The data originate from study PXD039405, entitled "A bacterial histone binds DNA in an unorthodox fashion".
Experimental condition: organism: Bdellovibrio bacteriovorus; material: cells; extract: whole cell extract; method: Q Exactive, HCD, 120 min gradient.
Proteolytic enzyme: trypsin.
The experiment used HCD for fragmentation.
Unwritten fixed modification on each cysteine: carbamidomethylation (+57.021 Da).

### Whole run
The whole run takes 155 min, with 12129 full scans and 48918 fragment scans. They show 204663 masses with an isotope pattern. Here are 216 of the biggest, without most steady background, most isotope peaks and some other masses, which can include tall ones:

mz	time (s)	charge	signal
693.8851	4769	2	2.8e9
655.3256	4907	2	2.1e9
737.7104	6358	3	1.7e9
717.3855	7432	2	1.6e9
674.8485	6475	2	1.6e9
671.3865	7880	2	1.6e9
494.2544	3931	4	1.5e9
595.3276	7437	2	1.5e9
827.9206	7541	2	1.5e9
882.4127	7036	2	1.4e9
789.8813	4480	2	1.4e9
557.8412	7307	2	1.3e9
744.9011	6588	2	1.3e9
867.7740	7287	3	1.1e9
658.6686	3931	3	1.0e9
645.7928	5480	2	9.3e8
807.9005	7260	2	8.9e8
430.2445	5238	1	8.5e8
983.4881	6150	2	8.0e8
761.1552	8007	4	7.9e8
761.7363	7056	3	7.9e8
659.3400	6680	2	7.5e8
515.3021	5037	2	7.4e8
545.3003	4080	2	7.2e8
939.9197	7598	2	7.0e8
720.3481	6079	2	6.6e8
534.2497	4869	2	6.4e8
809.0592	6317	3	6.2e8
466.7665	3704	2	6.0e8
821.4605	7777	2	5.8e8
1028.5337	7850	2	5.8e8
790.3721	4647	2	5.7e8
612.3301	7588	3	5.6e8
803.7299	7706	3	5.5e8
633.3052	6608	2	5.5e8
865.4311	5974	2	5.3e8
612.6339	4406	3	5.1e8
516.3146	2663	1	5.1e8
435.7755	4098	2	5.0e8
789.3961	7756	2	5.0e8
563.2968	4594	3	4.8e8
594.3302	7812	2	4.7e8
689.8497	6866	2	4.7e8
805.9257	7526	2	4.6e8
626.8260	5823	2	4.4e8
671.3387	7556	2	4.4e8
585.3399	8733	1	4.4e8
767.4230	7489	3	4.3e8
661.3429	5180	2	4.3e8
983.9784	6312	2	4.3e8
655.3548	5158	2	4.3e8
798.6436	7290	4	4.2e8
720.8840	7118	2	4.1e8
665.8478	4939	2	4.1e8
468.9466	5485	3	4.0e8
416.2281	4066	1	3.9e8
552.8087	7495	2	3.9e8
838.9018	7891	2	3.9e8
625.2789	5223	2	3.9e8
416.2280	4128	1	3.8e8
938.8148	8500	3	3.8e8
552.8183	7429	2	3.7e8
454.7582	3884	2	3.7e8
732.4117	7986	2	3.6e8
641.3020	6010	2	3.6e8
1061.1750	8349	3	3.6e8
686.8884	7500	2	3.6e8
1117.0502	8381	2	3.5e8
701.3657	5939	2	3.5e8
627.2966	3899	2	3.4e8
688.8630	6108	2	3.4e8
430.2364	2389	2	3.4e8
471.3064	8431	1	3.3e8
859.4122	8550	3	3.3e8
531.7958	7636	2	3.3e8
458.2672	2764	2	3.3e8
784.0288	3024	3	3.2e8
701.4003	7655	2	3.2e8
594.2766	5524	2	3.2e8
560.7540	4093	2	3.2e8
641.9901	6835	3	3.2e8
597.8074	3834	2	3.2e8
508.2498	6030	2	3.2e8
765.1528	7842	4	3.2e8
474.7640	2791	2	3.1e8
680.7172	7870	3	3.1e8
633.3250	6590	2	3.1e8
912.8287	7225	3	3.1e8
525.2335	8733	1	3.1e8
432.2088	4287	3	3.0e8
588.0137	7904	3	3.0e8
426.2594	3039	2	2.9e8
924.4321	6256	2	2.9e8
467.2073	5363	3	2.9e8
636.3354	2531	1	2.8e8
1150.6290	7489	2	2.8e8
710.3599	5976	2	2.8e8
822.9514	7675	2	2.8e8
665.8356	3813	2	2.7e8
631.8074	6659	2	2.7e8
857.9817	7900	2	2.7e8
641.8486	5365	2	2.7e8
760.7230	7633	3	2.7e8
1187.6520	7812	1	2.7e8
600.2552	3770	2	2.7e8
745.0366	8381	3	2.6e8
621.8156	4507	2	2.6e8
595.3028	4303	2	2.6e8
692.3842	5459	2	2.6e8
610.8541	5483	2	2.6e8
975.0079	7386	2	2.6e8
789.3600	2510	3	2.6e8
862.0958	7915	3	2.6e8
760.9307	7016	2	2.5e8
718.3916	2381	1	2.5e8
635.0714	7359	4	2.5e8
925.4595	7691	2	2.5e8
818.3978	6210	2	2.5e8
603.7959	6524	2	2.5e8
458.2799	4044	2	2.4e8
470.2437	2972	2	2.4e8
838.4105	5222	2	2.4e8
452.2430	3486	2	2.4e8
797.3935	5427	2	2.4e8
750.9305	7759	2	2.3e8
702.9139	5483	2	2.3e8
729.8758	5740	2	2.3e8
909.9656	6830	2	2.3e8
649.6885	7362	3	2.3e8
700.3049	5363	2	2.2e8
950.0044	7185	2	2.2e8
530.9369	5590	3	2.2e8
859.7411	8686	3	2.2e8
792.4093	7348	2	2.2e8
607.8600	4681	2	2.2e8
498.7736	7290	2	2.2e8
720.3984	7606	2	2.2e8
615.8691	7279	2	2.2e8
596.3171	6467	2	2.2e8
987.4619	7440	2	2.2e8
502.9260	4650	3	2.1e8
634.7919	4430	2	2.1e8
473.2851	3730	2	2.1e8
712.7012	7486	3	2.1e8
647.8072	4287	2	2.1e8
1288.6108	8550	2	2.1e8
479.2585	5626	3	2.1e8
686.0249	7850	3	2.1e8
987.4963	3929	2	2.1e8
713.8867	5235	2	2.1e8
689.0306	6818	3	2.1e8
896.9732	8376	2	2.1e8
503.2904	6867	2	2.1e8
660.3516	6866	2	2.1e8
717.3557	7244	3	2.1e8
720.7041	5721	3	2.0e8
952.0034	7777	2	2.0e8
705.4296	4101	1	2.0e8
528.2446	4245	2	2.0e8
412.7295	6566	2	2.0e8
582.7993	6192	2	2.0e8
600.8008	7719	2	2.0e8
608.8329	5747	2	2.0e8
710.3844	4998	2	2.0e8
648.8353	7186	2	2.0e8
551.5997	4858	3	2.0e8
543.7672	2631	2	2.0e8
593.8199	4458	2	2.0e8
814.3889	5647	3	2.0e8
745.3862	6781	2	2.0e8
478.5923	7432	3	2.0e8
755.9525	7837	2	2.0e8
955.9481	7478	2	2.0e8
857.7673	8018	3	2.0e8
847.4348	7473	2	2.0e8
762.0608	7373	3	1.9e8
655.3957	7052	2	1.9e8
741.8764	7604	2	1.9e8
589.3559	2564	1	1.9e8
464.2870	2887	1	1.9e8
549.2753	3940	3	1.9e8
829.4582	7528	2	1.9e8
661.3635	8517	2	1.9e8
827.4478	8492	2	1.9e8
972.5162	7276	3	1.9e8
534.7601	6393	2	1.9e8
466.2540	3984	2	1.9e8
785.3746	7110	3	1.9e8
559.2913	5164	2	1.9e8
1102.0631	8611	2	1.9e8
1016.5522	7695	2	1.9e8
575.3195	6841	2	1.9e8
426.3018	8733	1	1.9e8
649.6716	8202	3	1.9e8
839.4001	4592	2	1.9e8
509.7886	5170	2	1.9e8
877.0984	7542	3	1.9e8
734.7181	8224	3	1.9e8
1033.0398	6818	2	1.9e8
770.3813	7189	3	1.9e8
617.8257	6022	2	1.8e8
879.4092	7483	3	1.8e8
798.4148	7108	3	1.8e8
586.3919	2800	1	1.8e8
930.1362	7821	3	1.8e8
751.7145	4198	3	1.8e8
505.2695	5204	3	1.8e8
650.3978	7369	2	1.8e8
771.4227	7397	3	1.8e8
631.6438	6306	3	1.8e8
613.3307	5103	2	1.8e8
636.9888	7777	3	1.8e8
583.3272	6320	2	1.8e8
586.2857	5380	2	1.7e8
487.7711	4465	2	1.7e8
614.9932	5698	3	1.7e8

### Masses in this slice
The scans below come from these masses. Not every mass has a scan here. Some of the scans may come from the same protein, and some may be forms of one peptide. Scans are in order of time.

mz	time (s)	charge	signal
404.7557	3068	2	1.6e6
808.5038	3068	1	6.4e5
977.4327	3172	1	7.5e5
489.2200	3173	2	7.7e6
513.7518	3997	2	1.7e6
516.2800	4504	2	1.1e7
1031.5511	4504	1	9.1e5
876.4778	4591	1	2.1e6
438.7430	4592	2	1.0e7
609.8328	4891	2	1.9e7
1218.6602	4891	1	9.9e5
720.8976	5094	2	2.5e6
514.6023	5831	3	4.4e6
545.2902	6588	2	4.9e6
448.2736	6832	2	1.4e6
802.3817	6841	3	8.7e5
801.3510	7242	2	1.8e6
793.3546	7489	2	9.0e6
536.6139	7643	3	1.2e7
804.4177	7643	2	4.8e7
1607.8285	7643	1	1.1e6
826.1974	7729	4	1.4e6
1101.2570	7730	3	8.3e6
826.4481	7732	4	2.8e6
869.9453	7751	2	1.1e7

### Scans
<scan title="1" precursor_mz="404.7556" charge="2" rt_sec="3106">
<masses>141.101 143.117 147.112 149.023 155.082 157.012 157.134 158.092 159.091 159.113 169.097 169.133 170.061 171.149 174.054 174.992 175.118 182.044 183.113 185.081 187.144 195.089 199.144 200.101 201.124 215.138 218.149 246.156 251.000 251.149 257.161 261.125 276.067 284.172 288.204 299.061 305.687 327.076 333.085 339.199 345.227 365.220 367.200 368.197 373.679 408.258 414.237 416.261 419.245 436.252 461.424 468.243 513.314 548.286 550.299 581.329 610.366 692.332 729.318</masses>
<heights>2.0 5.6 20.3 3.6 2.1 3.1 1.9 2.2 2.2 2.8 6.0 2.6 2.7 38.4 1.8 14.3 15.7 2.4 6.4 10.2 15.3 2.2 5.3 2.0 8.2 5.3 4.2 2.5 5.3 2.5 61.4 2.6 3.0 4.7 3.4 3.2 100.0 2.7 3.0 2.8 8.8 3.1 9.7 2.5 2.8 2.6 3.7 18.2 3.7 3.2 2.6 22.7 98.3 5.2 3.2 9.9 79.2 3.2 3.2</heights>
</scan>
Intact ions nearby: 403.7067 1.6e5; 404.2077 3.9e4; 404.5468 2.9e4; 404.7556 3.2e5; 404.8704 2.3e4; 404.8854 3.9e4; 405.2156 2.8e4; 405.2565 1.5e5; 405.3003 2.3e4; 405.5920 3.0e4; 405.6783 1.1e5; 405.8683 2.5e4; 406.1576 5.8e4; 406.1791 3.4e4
Peak annotations:
- int. PA-CO, 141.10
- y1-NH3, 158.09
- int. PA, 169.10
- a2, 171.15
- y1, 175.12
- b2, 199.14
- y2, 246.16
- y5^2, 257.16
- y6^2, 305.69
- y3, 345.23
- int. VPPA, 365.22
- y4, 416.26
- int. PPAVA, 436.25
- y5, 513.31
- y6, 610.37
Proposed peptide: VVPPAVAR, high, 98%
Source protein: DapD protein (dapD, Q6MM68)

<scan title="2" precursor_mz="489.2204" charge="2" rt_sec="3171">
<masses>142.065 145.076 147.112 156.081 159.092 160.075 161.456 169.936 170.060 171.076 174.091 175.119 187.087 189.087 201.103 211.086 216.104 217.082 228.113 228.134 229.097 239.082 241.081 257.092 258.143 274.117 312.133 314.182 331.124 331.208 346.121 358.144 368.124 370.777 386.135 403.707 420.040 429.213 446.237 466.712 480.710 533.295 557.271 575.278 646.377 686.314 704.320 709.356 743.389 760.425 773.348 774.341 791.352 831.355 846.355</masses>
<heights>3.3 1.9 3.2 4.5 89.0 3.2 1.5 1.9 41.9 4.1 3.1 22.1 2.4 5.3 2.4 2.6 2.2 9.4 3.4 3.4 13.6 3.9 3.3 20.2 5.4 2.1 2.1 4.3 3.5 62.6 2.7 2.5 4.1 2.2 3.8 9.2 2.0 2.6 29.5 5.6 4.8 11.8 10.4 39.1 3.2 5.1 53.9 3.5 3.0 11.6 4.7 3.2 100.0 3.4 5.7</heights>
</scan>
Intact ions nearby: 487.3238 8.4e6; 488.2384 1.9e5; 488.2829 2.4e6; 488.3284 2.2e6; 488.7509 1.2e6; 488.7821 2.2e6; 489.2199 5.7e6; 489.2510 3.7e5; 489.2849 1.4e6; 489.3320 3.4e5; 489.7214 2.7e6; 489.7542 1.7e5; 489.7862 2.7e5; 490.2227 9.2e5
Peak annotations:
- W immonium, 159.09
- y1, 175.12
- int. SE-CO, 189.09
- int. SE, 217.08
- b2, 274.12
- y3-NH3, 314.18
- y3, 331.21
- int. SEE, 346.12
- y4-NH3, 429.21
- y4, 446.24
- prec-NH3^2, 480.71
- y5-H2O, 557.27
- y5, 575.28
- y6-H2O, 686.31
- y6, 704.32
- y7-H2O, 773.35
- y7, 791.35
Proposed peptide: WSEEDGVR, high, 99%
Source protein: DapD protein (dapD, Q6MM68)

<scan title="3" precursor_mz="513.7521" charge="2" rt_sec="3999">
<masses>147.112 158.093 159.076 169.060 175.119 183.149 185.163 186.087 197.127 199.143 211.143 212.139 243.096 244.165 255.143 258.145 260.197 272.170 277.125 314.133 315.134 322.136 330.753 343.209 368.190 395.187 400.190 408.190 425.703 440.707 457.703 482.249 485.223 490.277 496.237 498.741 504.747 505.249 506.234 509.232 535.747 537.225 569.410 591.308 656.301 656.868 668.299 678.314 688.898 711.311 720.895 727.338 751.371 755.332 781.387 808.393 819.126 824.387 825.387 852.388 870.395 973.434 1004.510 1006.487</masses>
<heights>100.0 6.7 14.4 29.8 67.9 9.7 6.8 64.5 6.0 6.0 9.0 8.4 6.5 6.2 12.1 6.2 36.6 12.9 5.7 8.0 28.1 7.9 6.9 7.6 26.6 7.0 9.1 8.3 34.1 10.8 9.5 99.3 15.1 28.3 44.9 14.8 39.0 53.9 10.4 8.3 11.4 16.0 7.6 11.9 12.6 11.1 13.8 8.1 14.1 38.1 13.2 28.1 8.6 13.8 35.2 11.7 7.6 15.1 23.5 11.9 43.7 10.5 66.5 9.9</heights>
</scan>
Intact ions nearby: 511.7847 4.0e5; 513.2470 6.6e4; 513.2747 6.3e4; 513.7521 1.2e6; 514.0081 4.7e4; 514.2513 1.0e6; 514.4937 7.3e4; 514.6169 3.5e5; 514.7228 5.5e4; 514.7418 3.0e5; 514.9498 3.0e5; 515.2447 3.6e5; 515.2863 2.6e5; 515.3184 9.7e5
Peak annotations: none made
Proposed peptide: not identified

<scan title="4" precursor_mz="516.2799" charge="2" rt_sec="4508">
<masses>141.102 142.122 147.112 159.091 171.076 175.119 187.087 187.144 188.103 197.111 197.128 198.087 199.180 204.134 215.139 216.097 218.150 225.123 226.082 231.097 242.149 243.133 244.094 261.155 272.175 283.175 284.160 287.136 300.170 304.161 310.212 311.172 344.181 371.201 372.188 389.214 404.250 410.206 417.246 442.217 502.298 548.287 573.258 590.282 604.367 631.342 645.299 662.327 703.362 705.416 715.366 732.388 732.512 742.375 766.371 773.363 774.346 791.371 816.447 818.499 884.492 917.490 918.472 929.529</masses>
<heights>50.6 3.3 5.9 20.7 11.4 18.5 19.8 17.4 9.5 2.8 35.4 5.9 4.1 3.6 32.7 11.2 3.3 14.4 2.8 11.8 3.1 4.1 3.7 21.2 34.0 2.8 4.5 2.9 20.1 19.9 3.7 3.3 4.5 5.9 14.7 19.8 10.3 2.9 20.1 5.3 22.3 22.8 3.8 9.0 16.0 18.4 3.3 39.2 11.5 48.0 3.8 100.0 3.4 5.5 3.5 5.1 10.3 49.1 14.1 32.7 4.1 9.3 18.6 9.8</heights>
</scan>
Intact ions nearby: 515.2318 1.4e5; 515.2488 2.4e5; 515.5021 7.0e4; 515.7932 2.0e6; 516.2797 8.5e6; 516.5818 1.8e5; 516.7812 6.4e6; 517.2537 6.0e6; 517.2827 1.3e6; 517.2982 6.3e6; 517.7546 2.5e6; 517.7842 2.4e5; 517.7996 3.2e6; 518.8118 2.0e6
Peak annotations:
- y1, 147.11
- W immonium, 159.09
- y2, 204.13
- y3, 261.16
- a2, 272.18
- b2, 300.17
- int. TEI, 344.18
- y4-H2O, 371.20
- y4-NH3, 372.19
- y4, 389.21
- y5, 502.30
- y6, 631.34
- y7-NH3, 715.37
- y7, 732.39
- y8, 918.47
Proposed peptide: LWTEIQGGK, high, 99%
Source protein: DapD protein (dapD, Q6MM68)
Another precursor seems to contribute: ELENMIER (2+, m/z 517.25): y1 175.12, b2 243.13, y2 304.16, y3 417.25, y4 548.29, y5 662.33, y6 791.37

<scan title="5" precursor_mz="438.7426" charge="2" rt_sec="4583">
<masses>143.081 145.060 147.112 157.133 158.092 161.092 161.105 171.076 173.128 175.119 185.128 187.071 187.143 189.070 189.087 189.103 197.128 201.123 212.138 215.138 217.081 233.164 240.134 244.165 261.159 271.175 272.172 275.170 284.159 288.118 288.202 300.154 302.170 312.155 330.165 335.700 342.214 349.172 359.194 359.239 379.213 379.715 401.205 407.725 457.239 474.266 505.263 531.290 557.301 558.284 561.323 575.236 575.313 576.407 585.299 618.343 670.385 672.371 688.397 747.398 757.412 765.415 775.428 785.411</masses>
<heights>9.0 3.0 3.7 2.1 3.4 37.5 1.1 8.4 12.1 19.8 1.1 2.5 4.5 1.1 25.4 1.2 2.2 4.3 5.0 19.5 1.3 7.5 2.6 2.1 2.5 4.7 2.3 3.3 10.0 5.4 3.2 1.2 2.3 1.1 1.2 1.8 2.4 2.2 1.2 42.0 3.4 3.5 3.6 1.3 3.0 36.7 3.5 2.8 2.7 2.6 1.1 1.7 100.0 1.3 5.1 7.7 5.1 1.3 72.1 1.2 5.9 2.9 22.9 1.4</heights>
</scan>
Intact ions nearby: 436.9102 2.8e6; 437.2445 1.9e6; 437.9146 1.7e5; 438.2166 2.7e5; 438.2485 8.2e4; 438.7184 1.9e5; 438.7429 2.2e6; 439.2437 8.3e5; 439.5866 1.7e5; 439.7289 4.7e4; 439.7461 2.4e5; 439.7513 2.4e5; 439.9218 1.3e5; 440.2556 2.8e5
Peak annotations:
- int. AL-CO, 157.13
- y1-NH3, 158.09
- a2, 161.09
- b2-H2O, 171.08
- int. SL-CO, 173.13
- y1, 175.12
- int. AL, 185.13
- int. DA, 187.07
- int. LT-CO, 187.14
- b2, 189.09
- int. LT-H2O, 197.13
- int. SL, 201.12
- int. LT, 215.14
- int. TD, 217.08
- y2-NH3, 271.18
- b3-H2O, 284.16
- int. TDA, 288.12
- y2, 288.20
- int. DAL, 300.15
- b3, 302.17
- int. LTD-H2O, 312.16
- int. LTD, 330.17
- y6-H2O^2, 335.70
- y3-NH3, 342.21
- y3, 359.24
- y7-H2O^2, 379.21
- int. LTDA, 401.21
- y4-NH3, 457.24
- y4, 474.27
- y5-H2O, 557.30
- y5-NH3, 558.28
- y5, 575.31
- y6-H2O, 670.39
- y6, 688.40
- y7-H2O, 757.41
- y7, 775.43
Proposed peptide: TSLTDALR, high, 99%
Source protein: DapD protein (dapD, Q6MM68)

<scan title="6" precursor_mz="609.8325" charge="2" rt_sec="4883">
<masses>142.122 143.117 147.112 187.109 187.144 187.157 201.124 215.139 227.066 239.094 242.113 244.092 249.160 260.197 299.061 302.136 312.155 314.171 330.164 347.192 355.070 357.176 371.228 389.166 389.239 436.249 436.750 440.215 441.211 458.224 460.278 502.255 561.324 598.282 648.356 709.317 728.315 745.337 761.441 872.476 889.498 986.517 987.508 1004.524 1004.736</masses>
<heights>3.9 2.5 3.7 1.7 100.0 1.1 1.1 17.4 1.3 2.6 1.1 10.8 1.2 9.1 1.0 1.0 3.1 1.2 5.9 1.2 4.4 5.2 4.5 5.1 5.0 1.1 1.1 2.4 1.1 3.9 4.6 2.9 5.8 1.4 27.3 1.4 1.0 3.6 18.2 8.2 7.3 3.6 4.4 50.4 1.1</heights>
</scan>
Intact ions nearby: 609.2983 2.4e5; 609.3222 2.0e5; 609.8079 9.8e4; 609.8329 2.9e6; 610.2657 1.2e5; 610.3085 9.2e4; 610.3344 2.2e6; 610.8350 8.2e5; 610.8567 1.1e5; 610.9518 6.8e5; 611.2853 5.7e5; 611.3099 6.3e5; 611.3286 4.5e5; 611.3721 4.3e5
Peak annotations:
- y1, 147.11
- a2, 187.14
- int. LS, 201.12
- b2, 215.14
- int. DQ, 244.09
- y2, 260.20
- int. TAE, 302.14
- b3-H2O, 312.16
- int. AEL, 314.17
- b3, 330.16
- int. IDQ, 357.18
- y3-H2O, 371.23
- int. STAE, 389.17
- y3, 389.24
- y8-H2O^2, 436.25
- y8-H2O^2 M+1, 436.75
- b4-H2O, 440.22
- b4, 458.22
- y4, 460.28
- y5, 561.32
- y6, 648.36
- y7, 761.44
- y8-NH3, 872.48
- y8, 889.50
- y9-H2O, 986.52
- y9-NH3, 987.51
- y9, 1004.52
Proposed peptide: TIDQLSTAELK, high, 99%
Source protein: DapD protein (dapD, Q6MM68)

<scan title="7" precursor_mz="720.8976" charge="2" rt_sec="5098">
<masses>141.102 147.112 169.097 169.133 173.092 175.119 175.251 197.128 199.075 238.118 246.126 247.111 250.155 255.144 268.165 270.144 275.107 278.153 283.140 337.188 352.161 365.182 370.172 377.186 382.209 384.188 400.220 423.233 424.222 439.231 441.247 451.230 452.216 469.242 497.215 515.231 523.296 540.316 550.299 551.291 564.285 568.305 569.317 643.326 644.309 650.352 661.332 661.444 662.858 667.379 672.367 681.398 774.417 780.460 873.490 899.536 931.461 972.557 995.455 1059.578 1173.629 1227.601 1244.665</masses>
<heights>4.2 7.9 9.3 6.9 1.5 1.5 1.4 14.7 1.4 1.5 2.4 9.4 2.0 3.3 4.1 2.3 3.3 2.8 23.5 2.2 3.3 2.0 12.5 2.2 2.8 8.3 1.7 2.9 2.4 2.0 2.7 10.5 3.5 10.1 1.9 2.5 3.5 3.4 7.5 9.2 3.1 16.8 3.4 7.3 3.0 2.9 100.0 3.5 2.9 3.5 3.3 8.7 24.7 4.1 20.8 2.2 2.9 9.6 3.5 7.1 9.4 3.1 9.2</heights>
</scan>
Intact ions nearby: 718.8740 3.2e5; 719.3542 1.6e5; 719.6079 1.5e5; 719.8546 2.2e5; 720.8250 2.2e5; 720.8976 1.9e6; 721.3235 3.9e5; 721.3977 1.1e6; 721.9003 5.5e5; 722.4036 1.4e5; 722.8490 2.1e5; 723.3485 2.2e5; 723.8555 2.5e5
Peak annotations:
- int. PA-CO, 141.10
- y1, 147.11
- int. PA, 169.10
- a2, 169.13
- b2, 197.13
- b3-H2O, 250.16
- b3, 268.17
- y2, 278.15
- int. PAN, 283.14
- b4-NH3, 365.18
- int. PANS, 370.17
- b4, 382.21
- int. PGTQ, 384.19
- int. NSVV, 400.22
- a5, 441.25
- b5-H2O, 451.23
- b5-NH3, 452.22
- b5, 469.24
- int. PGTQM, 515.23
- a6, 540.32
- b6-H2O, 550.30
- y5, 564.29
- b6, 568.31
- y6-H2O, 643.33
- y6-NH3, 644.31
- b7-NH3, 650.35
- y6, 661.33
- b7, 667.38
- y7, 774.42
- b8, 780.46
- y8, 873.49
- y9, 972.56
- y10, 1059.58
- y11, 1173.63
- y12, 1244.67
Proposed peptide: VPANSVVIPGTQMK, high, 99%
Source protein: DapD protein (dapD, Q6MM68)

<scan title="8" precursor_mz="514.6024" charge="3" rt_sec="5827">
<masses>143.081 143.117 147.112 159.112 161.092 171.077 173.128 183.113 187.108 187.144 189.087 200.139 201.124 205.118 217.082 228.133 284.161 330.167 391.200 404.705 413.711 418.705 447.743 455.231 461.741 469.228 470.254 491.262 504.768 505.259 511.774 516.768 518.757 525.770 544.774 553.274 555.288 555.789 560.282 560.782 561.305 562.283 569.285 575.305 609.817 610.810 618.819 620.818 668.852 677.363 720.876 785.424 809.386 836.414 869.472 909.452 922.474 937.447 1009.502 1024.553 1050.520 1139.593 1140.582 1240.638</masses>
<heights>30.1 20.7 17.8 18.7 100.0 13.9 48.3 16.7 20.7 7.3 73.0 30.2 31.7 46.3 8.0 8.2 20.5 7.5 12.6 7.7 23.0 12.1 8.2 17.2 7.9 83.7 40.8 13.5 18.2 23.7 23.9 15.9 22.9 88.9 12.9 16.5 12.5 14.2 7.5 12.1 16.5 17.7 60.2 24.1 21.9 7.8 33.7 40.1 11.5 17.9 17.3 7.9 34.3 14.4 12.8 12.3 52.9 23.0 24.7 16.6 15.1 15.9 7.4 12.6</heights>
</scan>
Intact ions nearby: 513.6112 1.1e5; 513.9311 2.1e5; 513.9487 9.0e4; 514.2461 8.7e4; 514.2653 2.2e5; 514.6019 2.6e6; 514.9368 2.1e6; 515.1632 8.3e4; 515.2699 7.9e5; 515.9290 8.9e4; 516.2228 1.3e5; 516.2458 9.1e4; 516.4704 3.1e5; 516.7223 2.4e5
Relative to scan 5, this peptide measures about 665.31 Da heavier. Recurring here: scan 5's b2. Moved by the same mass: that scan's y3 to 1024.55 (y9 here), y4 to 1139.59 (y10 here), y5 to 1240.64 (y11 here).
Peak annotations:
- a2, 161.09
- b2-H2O, 171.08
- y2-H2O, 187.11
- b2, 189.09
- y2, 205.12
- b3-H2O, 284.16
- int. LTD, 330.17
- b10^2, 555.79
- b11-H2O^2, 610.81
- y11^2, 620.82
- y12-NH3^2, 668.85
- y12^2, 677.36
- y13^2, 720.88
- y9, 1024.55
- y10, 1139.59
- y11, 1240.64
Proposed peptide: TSLTDALRDHQVSV, high, 99%
Source protein: DapD protein (dapD, Q6MM68)

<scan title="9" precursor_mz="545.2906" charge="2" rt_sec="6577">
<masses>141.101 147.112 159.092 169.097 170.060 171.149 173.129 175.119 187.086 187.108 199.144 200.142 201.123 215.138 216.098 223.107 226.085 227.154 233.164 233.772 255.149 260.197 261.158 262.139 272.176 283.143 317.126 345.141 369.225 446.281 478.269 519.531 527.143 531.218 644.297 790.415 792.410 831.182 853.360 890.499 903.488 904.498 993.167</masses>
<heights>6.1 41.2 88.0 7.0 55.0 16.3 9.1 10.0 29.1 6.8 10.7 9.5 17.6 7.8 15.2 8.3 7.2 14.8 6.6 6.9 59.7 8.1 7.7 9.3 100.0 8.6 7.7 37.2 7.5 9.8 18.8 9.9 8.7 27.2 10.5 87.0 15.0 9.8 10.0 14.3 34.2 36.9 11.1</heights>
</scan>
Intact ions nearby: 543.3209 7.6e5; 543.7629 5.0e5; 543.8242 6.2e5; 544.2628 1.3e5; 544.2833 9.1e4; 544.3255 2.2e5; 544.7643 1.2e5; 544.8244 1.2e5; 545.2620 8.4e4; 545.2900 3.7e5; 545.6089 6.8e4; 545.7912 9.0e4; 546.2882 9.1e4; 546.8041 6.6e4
Peak annotations:
- y1, 147.11
- W immonium, 159.09
- int. IT, 215.14
- int. TN, 216.10
- y2, 260.20
- a2, 272.18
- int. TNE, 345.14
- y3, 446.28
- int. TNEW, 531.22
- b5, 644.30
- y6, 790.42
- y7, 903.49
- y7 M+1, 904.50
Proposed peptide: WITNEWIK, high, 99%
Source protein: DapD protein (dapD, Q6MM68)

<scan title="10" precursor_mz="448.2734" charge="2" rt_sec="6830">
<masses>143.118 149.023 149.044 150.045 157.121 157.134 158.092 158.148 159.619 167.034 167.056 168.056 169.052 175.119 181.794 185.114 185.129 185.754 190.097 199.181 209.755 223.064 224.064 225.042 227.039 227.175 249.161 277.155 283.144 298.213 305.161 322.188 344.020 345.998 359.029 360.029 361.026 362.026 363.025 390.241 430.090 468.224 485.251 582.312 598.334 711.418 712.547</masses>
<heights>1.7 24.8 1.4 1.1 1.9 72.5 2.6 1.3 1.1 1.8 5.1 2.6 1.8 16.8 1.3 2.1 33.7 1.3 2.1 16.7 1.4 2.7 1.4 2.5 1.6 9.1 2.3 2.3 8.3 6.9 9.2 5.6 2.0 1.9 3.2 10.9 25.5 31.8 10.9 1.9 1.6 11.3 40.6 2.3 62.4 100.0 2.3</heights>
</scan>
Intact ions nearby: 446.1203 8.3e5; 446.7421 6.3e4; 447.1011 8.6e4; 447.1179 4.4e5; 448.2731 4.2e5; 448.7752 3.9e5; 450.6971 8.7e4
Peak annotations:
- a2, 157.13
- y1-NH3, 158.09
- y1, 175.12
- b2, 185.13
- int. IL-CO, 199.18
- int. IL, 227.18
- int. LY-CO, 249.16
- int. LY, 277.16
- b3, 298.21
- y2-NH3, 305.16
- y2, 322.19
- int. LLY, 390.24
- y3-NH3, 468.22
- y3, 485.25
- y4, 598.33
- y5, 711.42
Proposed peptide: AILLYFR, high, 99%
Source protein: DapD protein (dapD, Q6MM68)

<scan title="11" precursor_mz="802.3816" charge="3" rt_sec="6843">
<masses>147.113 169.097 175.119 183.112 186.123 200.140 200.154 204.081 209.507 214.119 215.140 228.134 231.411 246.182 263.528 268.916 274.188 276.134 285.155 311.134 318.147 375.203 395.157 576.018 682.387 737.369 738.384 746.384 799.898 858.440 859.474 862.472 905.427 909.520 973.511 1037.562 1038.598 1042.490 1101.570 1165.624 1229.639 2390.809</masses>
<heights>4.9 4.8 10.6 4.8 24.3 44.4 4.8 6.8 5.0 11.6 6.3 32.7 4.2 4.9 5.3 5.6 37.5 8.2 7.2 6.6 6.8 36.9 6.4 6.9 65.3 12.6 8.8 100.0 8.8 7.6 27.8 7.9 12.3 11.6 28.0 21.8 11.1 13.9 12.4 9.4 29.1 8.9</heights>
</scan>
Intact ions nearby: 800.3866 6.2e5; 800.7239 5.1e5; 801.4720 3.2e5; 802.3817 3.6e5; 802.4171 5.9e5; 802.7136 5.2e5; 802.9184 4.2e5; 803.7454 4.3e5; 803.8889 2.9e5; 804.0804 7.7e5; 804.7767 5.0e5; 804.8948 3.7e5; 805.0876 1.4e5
Peak annotations: none made
Proposed peptide: no peptide assigned
Part of the spectrum fits: NLFQQNIPLM(+15.99)DVR (2+, m/z 802.42): y1 175.12, b2 228.13, y2 274.19, b3 375.20, y6 746.38, y7 859.47, y8 973.51, y9 1101.57, y10 1229.64

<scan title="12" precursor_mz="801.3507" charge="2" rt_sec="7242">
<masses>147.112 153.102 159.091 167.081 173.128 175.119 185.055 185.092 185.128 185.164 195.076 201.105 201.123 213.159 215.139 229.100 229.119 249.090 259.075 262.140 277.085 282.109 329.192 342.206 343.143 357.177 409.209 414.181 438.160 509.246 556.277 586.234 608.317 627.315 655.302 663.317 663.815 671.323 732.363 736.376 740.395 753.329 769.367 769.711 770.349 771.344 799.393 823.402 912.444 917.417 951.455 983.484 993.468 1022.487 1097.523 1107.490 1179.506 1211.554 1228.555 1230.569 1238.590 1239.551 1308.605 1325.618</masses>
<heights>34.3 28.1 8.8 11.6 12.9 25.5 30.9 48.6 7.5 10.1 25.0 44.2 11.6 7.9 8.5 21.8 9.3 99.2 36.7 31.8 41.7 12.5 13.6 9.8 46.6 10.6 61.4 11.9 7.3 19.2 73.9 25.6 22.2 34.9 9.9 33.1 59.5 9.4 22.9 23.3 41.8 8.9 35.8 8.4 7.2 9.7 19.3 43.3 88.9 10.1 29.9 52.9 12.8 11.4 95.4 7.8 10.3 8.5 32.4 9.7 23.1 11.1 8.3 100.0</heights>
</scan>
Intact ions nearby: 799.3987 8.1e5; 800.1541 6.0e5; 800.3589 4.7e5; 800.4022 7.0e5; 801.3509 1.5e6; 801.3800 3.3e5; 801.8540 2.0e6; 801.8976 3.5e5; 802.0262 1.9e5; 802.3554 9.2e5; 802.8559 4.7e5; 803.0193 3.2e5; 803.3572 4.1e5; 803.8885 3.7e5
Peak annotations:
- y1, 147.11
- int. LA, 185.13
- int. PM-CO, 201.11
- int. DL-CO, 201.12
- int. PM, 229.10
- int. DL, 229.12
- a2, 249.09
- b2-H2O, 259.08
- y2, 262.14
- b2, 277.09
- int. PMN, 343.14
- int. AGDL, 357.18
- y3, 409.21
- int. PMNA, 414.18
- y4, 556.28
- y5, 627.32
- y12^2, 663.32
- y6, 740.40
- y8, 912.44
- y9, 983.48
- y10, 1097.52
- y11-NH3, 1211.55
- y11, 1228.56
- y12-NH3, 1308.61
- y12, 1325.62
Proposed peptide: M(+15.99)EPMNAGDLAFFDK, medium, 70%; else M(+15.99)EPMNAGDIAFFDK, very low, 25%
Source protein: DapD protein (dapD, Q6MM68)

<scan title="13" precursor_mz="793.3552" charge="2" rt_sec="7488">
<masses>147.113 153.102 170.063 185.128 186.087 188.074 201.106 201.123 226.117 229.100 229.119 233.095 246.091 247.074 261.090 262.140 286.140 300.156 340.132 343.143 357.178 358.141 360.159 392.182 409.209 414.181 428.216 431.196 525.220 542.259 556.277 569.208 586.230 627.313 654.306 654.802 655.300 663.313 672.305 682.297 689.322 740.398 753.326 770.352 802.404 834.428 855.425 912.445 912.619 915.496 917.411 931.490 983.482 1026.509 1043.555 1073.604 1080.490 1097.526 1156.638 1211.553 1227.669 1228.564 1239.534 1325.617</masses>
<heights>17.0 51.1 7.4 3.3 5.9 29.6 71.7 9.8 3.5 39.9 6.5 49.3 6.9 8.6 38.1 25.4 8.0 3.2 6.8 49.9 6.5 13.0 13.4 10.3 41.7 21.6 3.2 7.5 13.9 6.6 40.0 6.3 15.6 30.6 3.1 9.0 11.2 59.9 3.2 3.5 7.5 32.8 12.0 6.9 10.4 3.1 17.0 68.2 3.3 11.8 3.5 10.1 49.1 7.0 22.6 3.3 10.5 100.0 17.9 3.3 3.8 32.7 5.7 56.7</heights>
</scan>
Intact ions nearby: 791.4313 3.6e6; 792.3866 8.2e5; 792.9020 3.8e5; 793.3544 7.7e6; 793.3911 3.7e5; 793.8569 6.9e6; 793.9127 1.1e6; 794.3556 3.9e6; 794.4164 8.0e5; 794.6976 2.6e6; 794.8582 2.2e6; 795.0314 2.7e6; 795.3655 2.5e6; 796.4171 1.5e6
Peak annotations:
- y1, 147.11
- int. LA, 185.13
- int. NA, 186.09
- int. PM-CO, 201.11
- int. DL-CO, 201.12
- int. PM, 229.10
- int. DL, 229.12
- a2, 233.10
- int. MN, 246.09
- b2, 261.09
- y2, 262.14
- int. GDL, 286.14
- int. DLA, 300.16
- b3-H2O, 340.13
- int. PMN, 343.14
- int. AGDL, 357.18
- b3, 358.14
- y3-NH3, 392.18
- y3, 409.21
- int. PMNA, 414.18
- y7^2, 428.22
- y4, 556.28
- int. PMNAGD, 586.23
- y5, 627.31
- y12-H2O^2, 654.31
- y12-NH3^2, 654.80
- y12-NH3^2 M+1, 655.30
- y12^2, 663.31
- y6, 740.40
- y7, 855.43
- y8, 912.45
- y9, 983.48
- y10-NH3, 1080.49
- y10, 1097.53
- y11, 1228.56
- y12, 1325.62
Proposed peptide: MEPMNAGDLAFFDK, medium, 70%; else MEPMNAGDIAFFDK, very low, 25%
Source protein: DapD protein (dapD, Q6MM68)

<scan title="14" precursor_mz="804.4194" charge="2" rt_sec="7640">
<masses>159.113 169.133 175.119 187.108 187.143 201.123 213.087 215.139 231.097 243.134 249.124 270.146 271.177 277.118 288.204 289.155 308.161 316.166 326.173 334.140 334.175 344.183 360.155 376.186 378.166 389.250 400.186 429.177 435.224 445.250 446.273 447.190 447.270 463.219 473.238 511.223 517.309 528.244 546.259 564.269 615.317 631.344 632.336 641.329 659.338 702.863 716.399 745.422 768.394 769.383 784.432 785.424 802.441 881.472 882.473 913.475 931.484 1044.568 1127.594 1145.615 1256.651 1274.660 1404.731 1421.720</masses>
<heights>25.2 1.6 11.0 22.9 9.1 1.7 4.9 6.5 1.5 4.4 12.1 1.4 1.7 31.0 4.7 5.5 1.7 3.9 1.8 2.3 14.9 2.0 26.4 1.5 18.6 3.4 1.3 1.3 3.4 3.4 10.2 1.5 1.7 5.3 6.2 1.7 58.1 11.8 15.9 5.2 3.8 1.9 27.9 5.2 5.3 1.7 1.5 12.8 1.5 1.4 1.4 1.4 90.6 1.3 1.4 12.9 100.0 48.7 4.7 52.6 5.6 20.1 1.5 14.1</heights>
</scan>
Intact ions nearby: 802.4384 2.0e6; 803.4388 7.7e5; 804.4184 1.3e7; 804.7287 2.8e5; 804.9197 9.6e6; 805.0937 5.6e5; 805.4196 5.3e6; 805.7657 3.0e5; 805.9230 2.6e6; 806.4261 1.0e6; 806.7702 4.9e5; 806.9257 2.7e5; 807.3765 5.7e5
Peak annotations:
- a2, 159.11
- y1, 175.12
- b2, 187.11
- int. TI-CO, 187.14
- int. ET-H2O, 213.09
- int. TI, 215.14
- int. ET, 231.10
- int. IE, 243.13
- int. FE-CO, 249.12
- y2-NH3, 271.18
- int. FE, 277.12
- y2, 288.20
- b3-H2O, 316.17
- int. ETI-H2O, 326.17
- b3, 334.18
- int. ETI, 344.18
- int. FET-H2O, 360.16
- int. VFE, 376.19
- int. FET, 378.17
- y3, 389.25
- a4, 435.22
- y4, 446.27
- b4, 463.22
- y5, 517.31
- b5-H2O, 546.26
- b5, 564.27
- y6, 632.34
- b6-H2O, 659.34
- y7, 745.42
- y8-H2O, 784.43
- y8, 802.44
- y9-H2O, 913.48
- y9, 931.48
- y10, 1044.57
- y11, 1145.62
- y12-H2O, 1256.65
- y12, 1274.66
- y13, 1421.72
Proposed peptide: SVFETIEGLDAGTLR, high, 99%
Source protein: DapD protein (dapD, Q6MM68)

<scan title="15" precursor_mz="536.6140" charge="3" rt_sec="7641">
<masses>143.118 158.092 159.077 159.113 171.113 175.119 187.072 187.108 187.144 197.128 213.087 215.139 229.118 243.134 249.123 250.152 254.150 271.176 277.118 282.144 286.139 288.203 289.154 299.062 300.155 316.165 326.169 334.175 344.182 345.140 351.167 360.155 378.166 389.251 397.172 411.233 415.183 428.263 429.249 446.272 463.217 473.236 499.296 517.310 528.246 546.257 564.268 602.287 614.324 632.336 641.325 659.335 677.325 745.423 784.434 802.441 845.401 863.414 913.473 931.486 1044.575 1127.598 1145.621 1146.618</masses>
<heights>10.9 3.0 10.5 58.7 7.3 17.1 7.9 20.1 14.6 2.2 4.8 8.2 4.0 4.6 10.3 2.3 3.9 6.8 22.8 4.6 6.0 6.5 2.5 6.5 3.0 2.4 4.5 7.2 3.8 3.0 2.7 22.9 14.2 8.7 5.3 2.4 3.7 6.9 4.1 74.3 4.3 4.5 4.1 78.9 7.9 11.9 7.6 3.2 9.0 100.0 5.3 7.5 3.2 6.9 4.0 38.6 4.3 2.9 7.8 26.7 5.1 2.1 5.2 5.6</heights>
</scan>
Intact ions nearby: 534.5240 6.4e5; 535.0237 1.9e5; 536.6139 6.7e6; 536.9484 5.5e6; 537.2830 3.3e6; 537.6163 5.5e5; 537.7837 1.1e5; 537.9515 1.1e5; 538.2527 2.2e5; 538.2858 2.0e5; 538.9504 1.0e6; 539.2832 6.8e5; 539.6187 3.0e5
The same neutral mass as scan 14, at another charge and at about the same time. The peaks in common include that scan's y4, y5, y6, y7, y8, y9, y10 and y11.
Peak annotations:
- int. GL-CO, 143.12
- y1-NH3, 158.09
- int. GT, 159.08
- a2, 159.11
- int. GL, 171.11
- y1, 175.12
- int. EG, 187.07
- b2, 187.11
- int. TI-CO, 187.14
- int. TI-H2O, 197.13
- int. TI, 215.14
- int. LD, 229.12
- int. IE, 243.13
- int. FE-CO, 249.12
- y5-H2O^2, 250.15
- y2-NH3, 271.18
- int. FE, 277.12
- int. IEG-H2O, 282.14
- int. GLD, 286.14
- y2, 288.20
- int. IEG, 300.16
- b3-H2O, 316.17
- int. ETI-H2O, 326.17
- b3, 334.18
- int. ETI, 344.18
- int. DAGT, 345.14
- int. FET-H2O, 360.16
- int. FET, 378.17
- y3, 389.25
- int. EGLD, 415.18
- y4-H2O, 428.26
- y4-NH3, 429.25
- y4, 446.27
- b4, 463.22
- y5-H2O, 499.30
- y5, 517.31
- b5-H2O, 546.26
- b5, 564.27
- y6-H2O, 614.32
- y6, 632.34
- b6-H2O, 659.34
- y7, 745.42
- y8-H2O, 784.43
- y8, 802.44
- b8-H2O, 845.40
- b8, 863.41
- y9-H2O, 913.47
- y9, 931.49
- y10, 1044.58
- y11-H2O, 1127.60
- y11, 1145.62
- y11 M+1, 1146.62
Proposed peptide: SVFETIEGLDAGTLR, high, 99%
Source protein: DapD protein (dapD, Q6MM68)

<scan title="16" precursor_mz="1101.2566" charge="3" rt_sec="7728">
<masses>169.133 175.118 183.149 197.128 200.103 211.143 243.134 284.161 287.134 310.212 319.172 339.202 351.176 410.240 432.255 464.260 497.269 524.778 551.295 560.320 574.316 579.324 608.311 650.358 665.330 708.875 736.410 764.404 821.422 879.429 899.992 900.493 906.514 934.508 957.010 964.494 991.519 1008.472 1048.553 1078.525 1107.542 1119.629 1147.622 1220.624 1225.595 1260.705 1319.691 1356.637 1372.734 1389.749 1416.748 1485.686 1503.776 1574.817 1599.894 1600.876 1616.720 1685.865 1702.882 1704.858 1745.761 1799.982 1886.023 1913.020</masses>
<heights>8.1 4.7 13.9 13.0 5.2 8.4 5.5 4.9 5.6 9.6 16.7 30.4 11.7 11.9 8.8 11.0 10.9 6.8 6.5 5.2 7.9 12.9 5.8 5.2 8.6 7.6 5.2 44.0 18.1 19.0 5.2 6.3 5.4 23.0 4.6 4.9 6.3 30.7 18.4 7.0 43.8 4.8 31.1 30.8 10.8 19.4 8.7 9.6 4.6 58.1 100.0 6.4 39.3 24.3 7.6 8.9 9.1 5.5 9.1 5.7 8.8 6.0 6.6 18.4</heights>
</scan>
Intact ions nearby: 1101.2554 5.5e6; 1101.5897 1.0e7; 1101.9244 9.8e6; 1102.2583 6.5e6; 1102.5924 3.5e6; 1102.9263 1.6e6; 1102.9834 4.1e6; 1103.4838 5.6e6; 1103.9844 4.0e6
Peak annotations:
- int. PV-CO, 169.13
- y1, 175.12
- int. PI-CO, 183.15
- int. PV, 197.13
- int. QA, 200.10
- int. PI, 211.14
- int. LE, 243.13
- int. SPV, 284.16
- int. QAS, 287.13
- int. PVI, 310.21
- y3, 319.17
- int. PIQ, 339.20
- b3, 351.18
- int. PIQA, 410.24
- y4, 432.26
- b4, 464.26
- int. PIQAS, 497.27
- b12^2, 524.78
- b5, 551.30
- b13^2, 574.32
- y5, 579.32
- b6, 608.31
- y6, 650.36
- b7, 665.33
- y13^2, 708.88
- a8, 736.41
- b8, 764.40
- b9, 821.42
- y8, 879.43
- b19^2, 899.99
- b19^2 M+1, 900.49
- a10, 906.51
- b10, 934.51
- y18^2, 957.01
- b11, 991.52
- y9, 1008.47
- b12, 1048.55
- y10, 1107.54
- a13, 1119.63
- b13, 1147.62
- y11, 1220.62
- b14, 1260.71
- y12, 1319.69
- b15-NH3, 1372.73
- b15, 1389.75
- y13, 1416.75
- y14, 1503.78
- y15, 1574.82
- b17, 1599.89
- y16-NH3, 1685.87
- y16, 1702.88
- b20, 1886.02
- y18, 1913.02
Proposed peptide: NVHLSGGVGIGGVLEPIQASPVIVEDNAFIGSR, high, 99%
Source protein: DapD protein (dapD, Q6MM68)

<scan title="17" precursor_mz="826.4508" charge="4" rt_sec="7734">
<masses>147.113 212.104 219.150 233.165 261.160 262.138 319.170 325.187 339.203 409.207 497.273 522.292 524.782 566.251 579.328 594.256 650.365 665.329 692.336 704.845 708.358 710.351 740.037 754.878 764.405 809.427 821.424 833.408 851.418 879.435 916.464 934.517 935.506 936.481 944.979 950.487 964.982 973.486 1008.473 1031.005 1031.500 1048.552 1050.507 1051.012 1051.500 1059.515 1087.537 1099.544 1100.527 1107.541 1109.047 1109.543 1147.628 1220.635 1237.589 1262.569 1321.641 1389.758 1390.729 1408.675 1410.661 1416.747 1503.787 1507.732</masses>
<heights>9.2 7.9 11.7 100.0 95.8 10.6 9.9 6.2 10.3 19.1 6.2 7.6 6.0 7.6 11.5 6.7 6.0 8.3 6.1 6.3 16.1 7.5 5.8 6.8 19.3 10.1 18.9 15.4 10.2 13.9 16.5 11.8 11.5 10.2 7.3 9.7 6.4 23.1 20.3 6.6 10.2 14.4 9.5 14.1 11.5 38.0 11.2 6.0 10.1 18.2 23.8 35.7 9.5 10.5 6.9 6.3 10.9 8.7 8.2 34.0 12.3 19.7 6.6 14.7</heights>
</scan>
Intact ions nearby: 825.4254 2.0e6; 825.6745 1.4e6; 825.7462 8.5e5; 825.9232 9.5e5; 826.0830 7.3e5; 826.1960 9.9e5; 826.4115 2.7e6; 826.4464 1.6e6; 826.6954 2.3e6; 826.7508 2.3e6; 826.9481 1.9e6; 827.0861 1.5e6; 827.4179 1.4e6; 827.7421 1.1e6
Peak annotations:
- y3, 319.17
- int. PIQ, 339.20
- int. PIQAS, 497.27
- b12^2, 524.78
- y5, 579.33
- y6, 650.37
- b7, 665.33
- b8, 764.41
- b9, 821.42
- y8, 879.44
- b10, 934.52
- y9, 1008.47
- b12, 1048.55
- y10, 1107.54
- b13, 1147.63
- y11, 1220.64
- b15, 1389.76
- y13, 1416.75
- y14, 1503.79
Proposed peptide: NVHLSGGVGIGGVLEPIQASPVIVEDNAFIGSR as its M+1 isotope, fairly high, 90%
Source protein: DapD protein (dapD, Q6MM68)

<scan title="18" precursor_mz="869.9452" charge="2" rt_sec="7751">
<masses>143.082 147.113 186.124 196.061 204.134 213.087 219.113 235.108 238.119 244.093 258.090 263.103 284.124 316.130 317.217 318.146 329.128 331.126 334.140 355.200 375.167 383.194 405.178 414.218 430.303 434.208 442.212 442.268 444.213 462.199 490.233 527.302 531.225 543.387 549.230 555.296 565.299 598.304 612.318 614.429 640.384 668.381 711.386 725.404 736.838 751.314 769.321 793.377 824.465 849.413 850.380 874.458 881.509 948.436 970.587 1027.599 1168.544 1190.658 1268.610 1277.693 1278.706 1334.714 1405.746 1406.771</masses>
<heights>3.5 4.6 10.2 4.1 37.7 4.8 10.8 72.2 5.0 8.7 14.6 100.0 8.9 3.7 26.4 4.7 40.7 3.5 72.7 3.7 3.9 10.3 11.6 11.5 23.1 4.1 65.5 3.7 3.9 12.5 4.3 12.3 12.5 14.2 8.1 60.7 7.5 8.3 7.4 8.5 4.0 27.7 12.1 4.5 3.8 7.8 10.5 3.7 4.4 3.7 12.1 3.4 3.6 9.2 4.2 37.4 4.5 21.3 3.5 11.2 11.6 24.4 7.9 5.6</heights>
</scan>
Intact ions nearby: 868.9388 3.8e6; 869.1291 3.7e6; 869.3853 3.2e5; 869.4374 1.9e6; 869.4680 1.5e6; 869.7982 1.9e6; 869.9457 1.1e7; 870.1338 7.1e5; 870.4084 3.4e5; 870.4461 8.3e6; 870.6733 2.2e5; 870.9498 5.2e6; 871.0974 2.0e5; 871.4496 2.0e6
Peak annotations:
- int. AA, 143.08
- y1, 147.11
- y2-H2O, 186.12
- y2, 204.13
- int. FA, 219.11
- a2, 235.11
- int. PC, 258.09
- b2, 263.10
- b3-H2O, 316.13
- y3, 317.22
- int. PCA, 329.13
- b3, 334.14
- b4, 405.18
- y4, 430.30
- int. PCAL, 442.21
- b5, 462.20
- b6-H2O, 531.23
- y5, 543.39
- b6, 549.23
- int. PCALI, 555.30
- y6, 614.43
- int. PCALII, 668.38
- b8, 769.32
- b9-H2O, 850.38
- y10, 1027.60
- y11, 1190.66
- y12, 1277.69
- y12 M+1, 1278.71
- y13, 1334.71
- y14, 1405.75
Proposed peptide: DFAAGSYGVPCALIIGK, high, 99%
Source protein: DapD protein (dapD, Q6MM68)

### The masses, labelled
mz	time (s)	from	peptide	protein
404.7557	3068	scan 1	VVPPAVAR	dapD
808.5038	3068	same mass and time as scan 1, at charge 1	VVPPAVAR	dapD
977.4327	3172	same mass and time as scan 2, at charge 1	WSEEDGVR	dapD
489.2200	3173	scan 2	WSEEDGVR	dapD
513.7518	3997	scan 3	unknown	-
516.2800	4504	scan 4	LWTEIQGGK	dapD
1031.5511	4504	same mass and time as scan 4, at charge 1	LWTEIQGGK	dapD
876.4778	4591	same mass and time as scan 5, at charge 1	TSLTDALR	dapD
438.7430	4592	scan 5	TSLTDALR	dapD
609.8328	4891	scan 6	TIDQLSTAELK	dapD
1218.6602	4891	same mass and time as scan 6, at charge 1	TIDQLSTAELK	dapD
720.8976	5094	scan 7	VPANSVVIPGTQMK	dapD
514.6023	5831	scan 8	TSLTDALRDHQVSV	dapD
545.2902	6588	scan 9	WITNEWIK	dapD
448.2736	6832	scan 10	AILLYFR	dapD
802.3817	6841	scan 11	unknown	-
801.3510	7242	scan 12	M(+15.99)EPMNAGDLAFFDK (I or L uncertain)	dapD
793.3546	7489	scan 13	MEPMNAGDLAFFDK (I or L uncertain)	dapD
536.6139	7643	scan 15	SVFETIEGLDAGTLR	dapD
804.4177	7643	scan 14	SVFETIEGLDAGTLR	dapD
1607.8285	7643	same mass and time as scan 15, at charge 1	SVFETIEGLDAGTLR	dapD
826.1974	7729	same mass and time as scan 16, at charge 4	NVHLSGGVGIGGVLEPIQASPVIVEDNAFIGSR	dapD
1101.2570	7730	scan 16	NVHLSGGVGIGGVLEPIQASPVIVEDNAFIGSR	dapD
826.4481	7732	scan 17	NVHLSGGVGIGGVLEPIQASPVIVEDNAFIGSR as its M+1 isotope	dapD
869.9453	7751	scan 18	DFAAGSYGVPCALIIGK	dapD

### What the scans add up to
- Scans 1, 2, 4, 5, 6, 7, 8, 9, 10, 12, 13, 14, 15, 16, 17 and 18: 13 peptides of DapD protein (dapD, Q6MM68). These scans cover residues 8-42, 51-58, 60-66, 70-83, 89-104, 147-179, 221-251 and 260-273 of its 273 residues.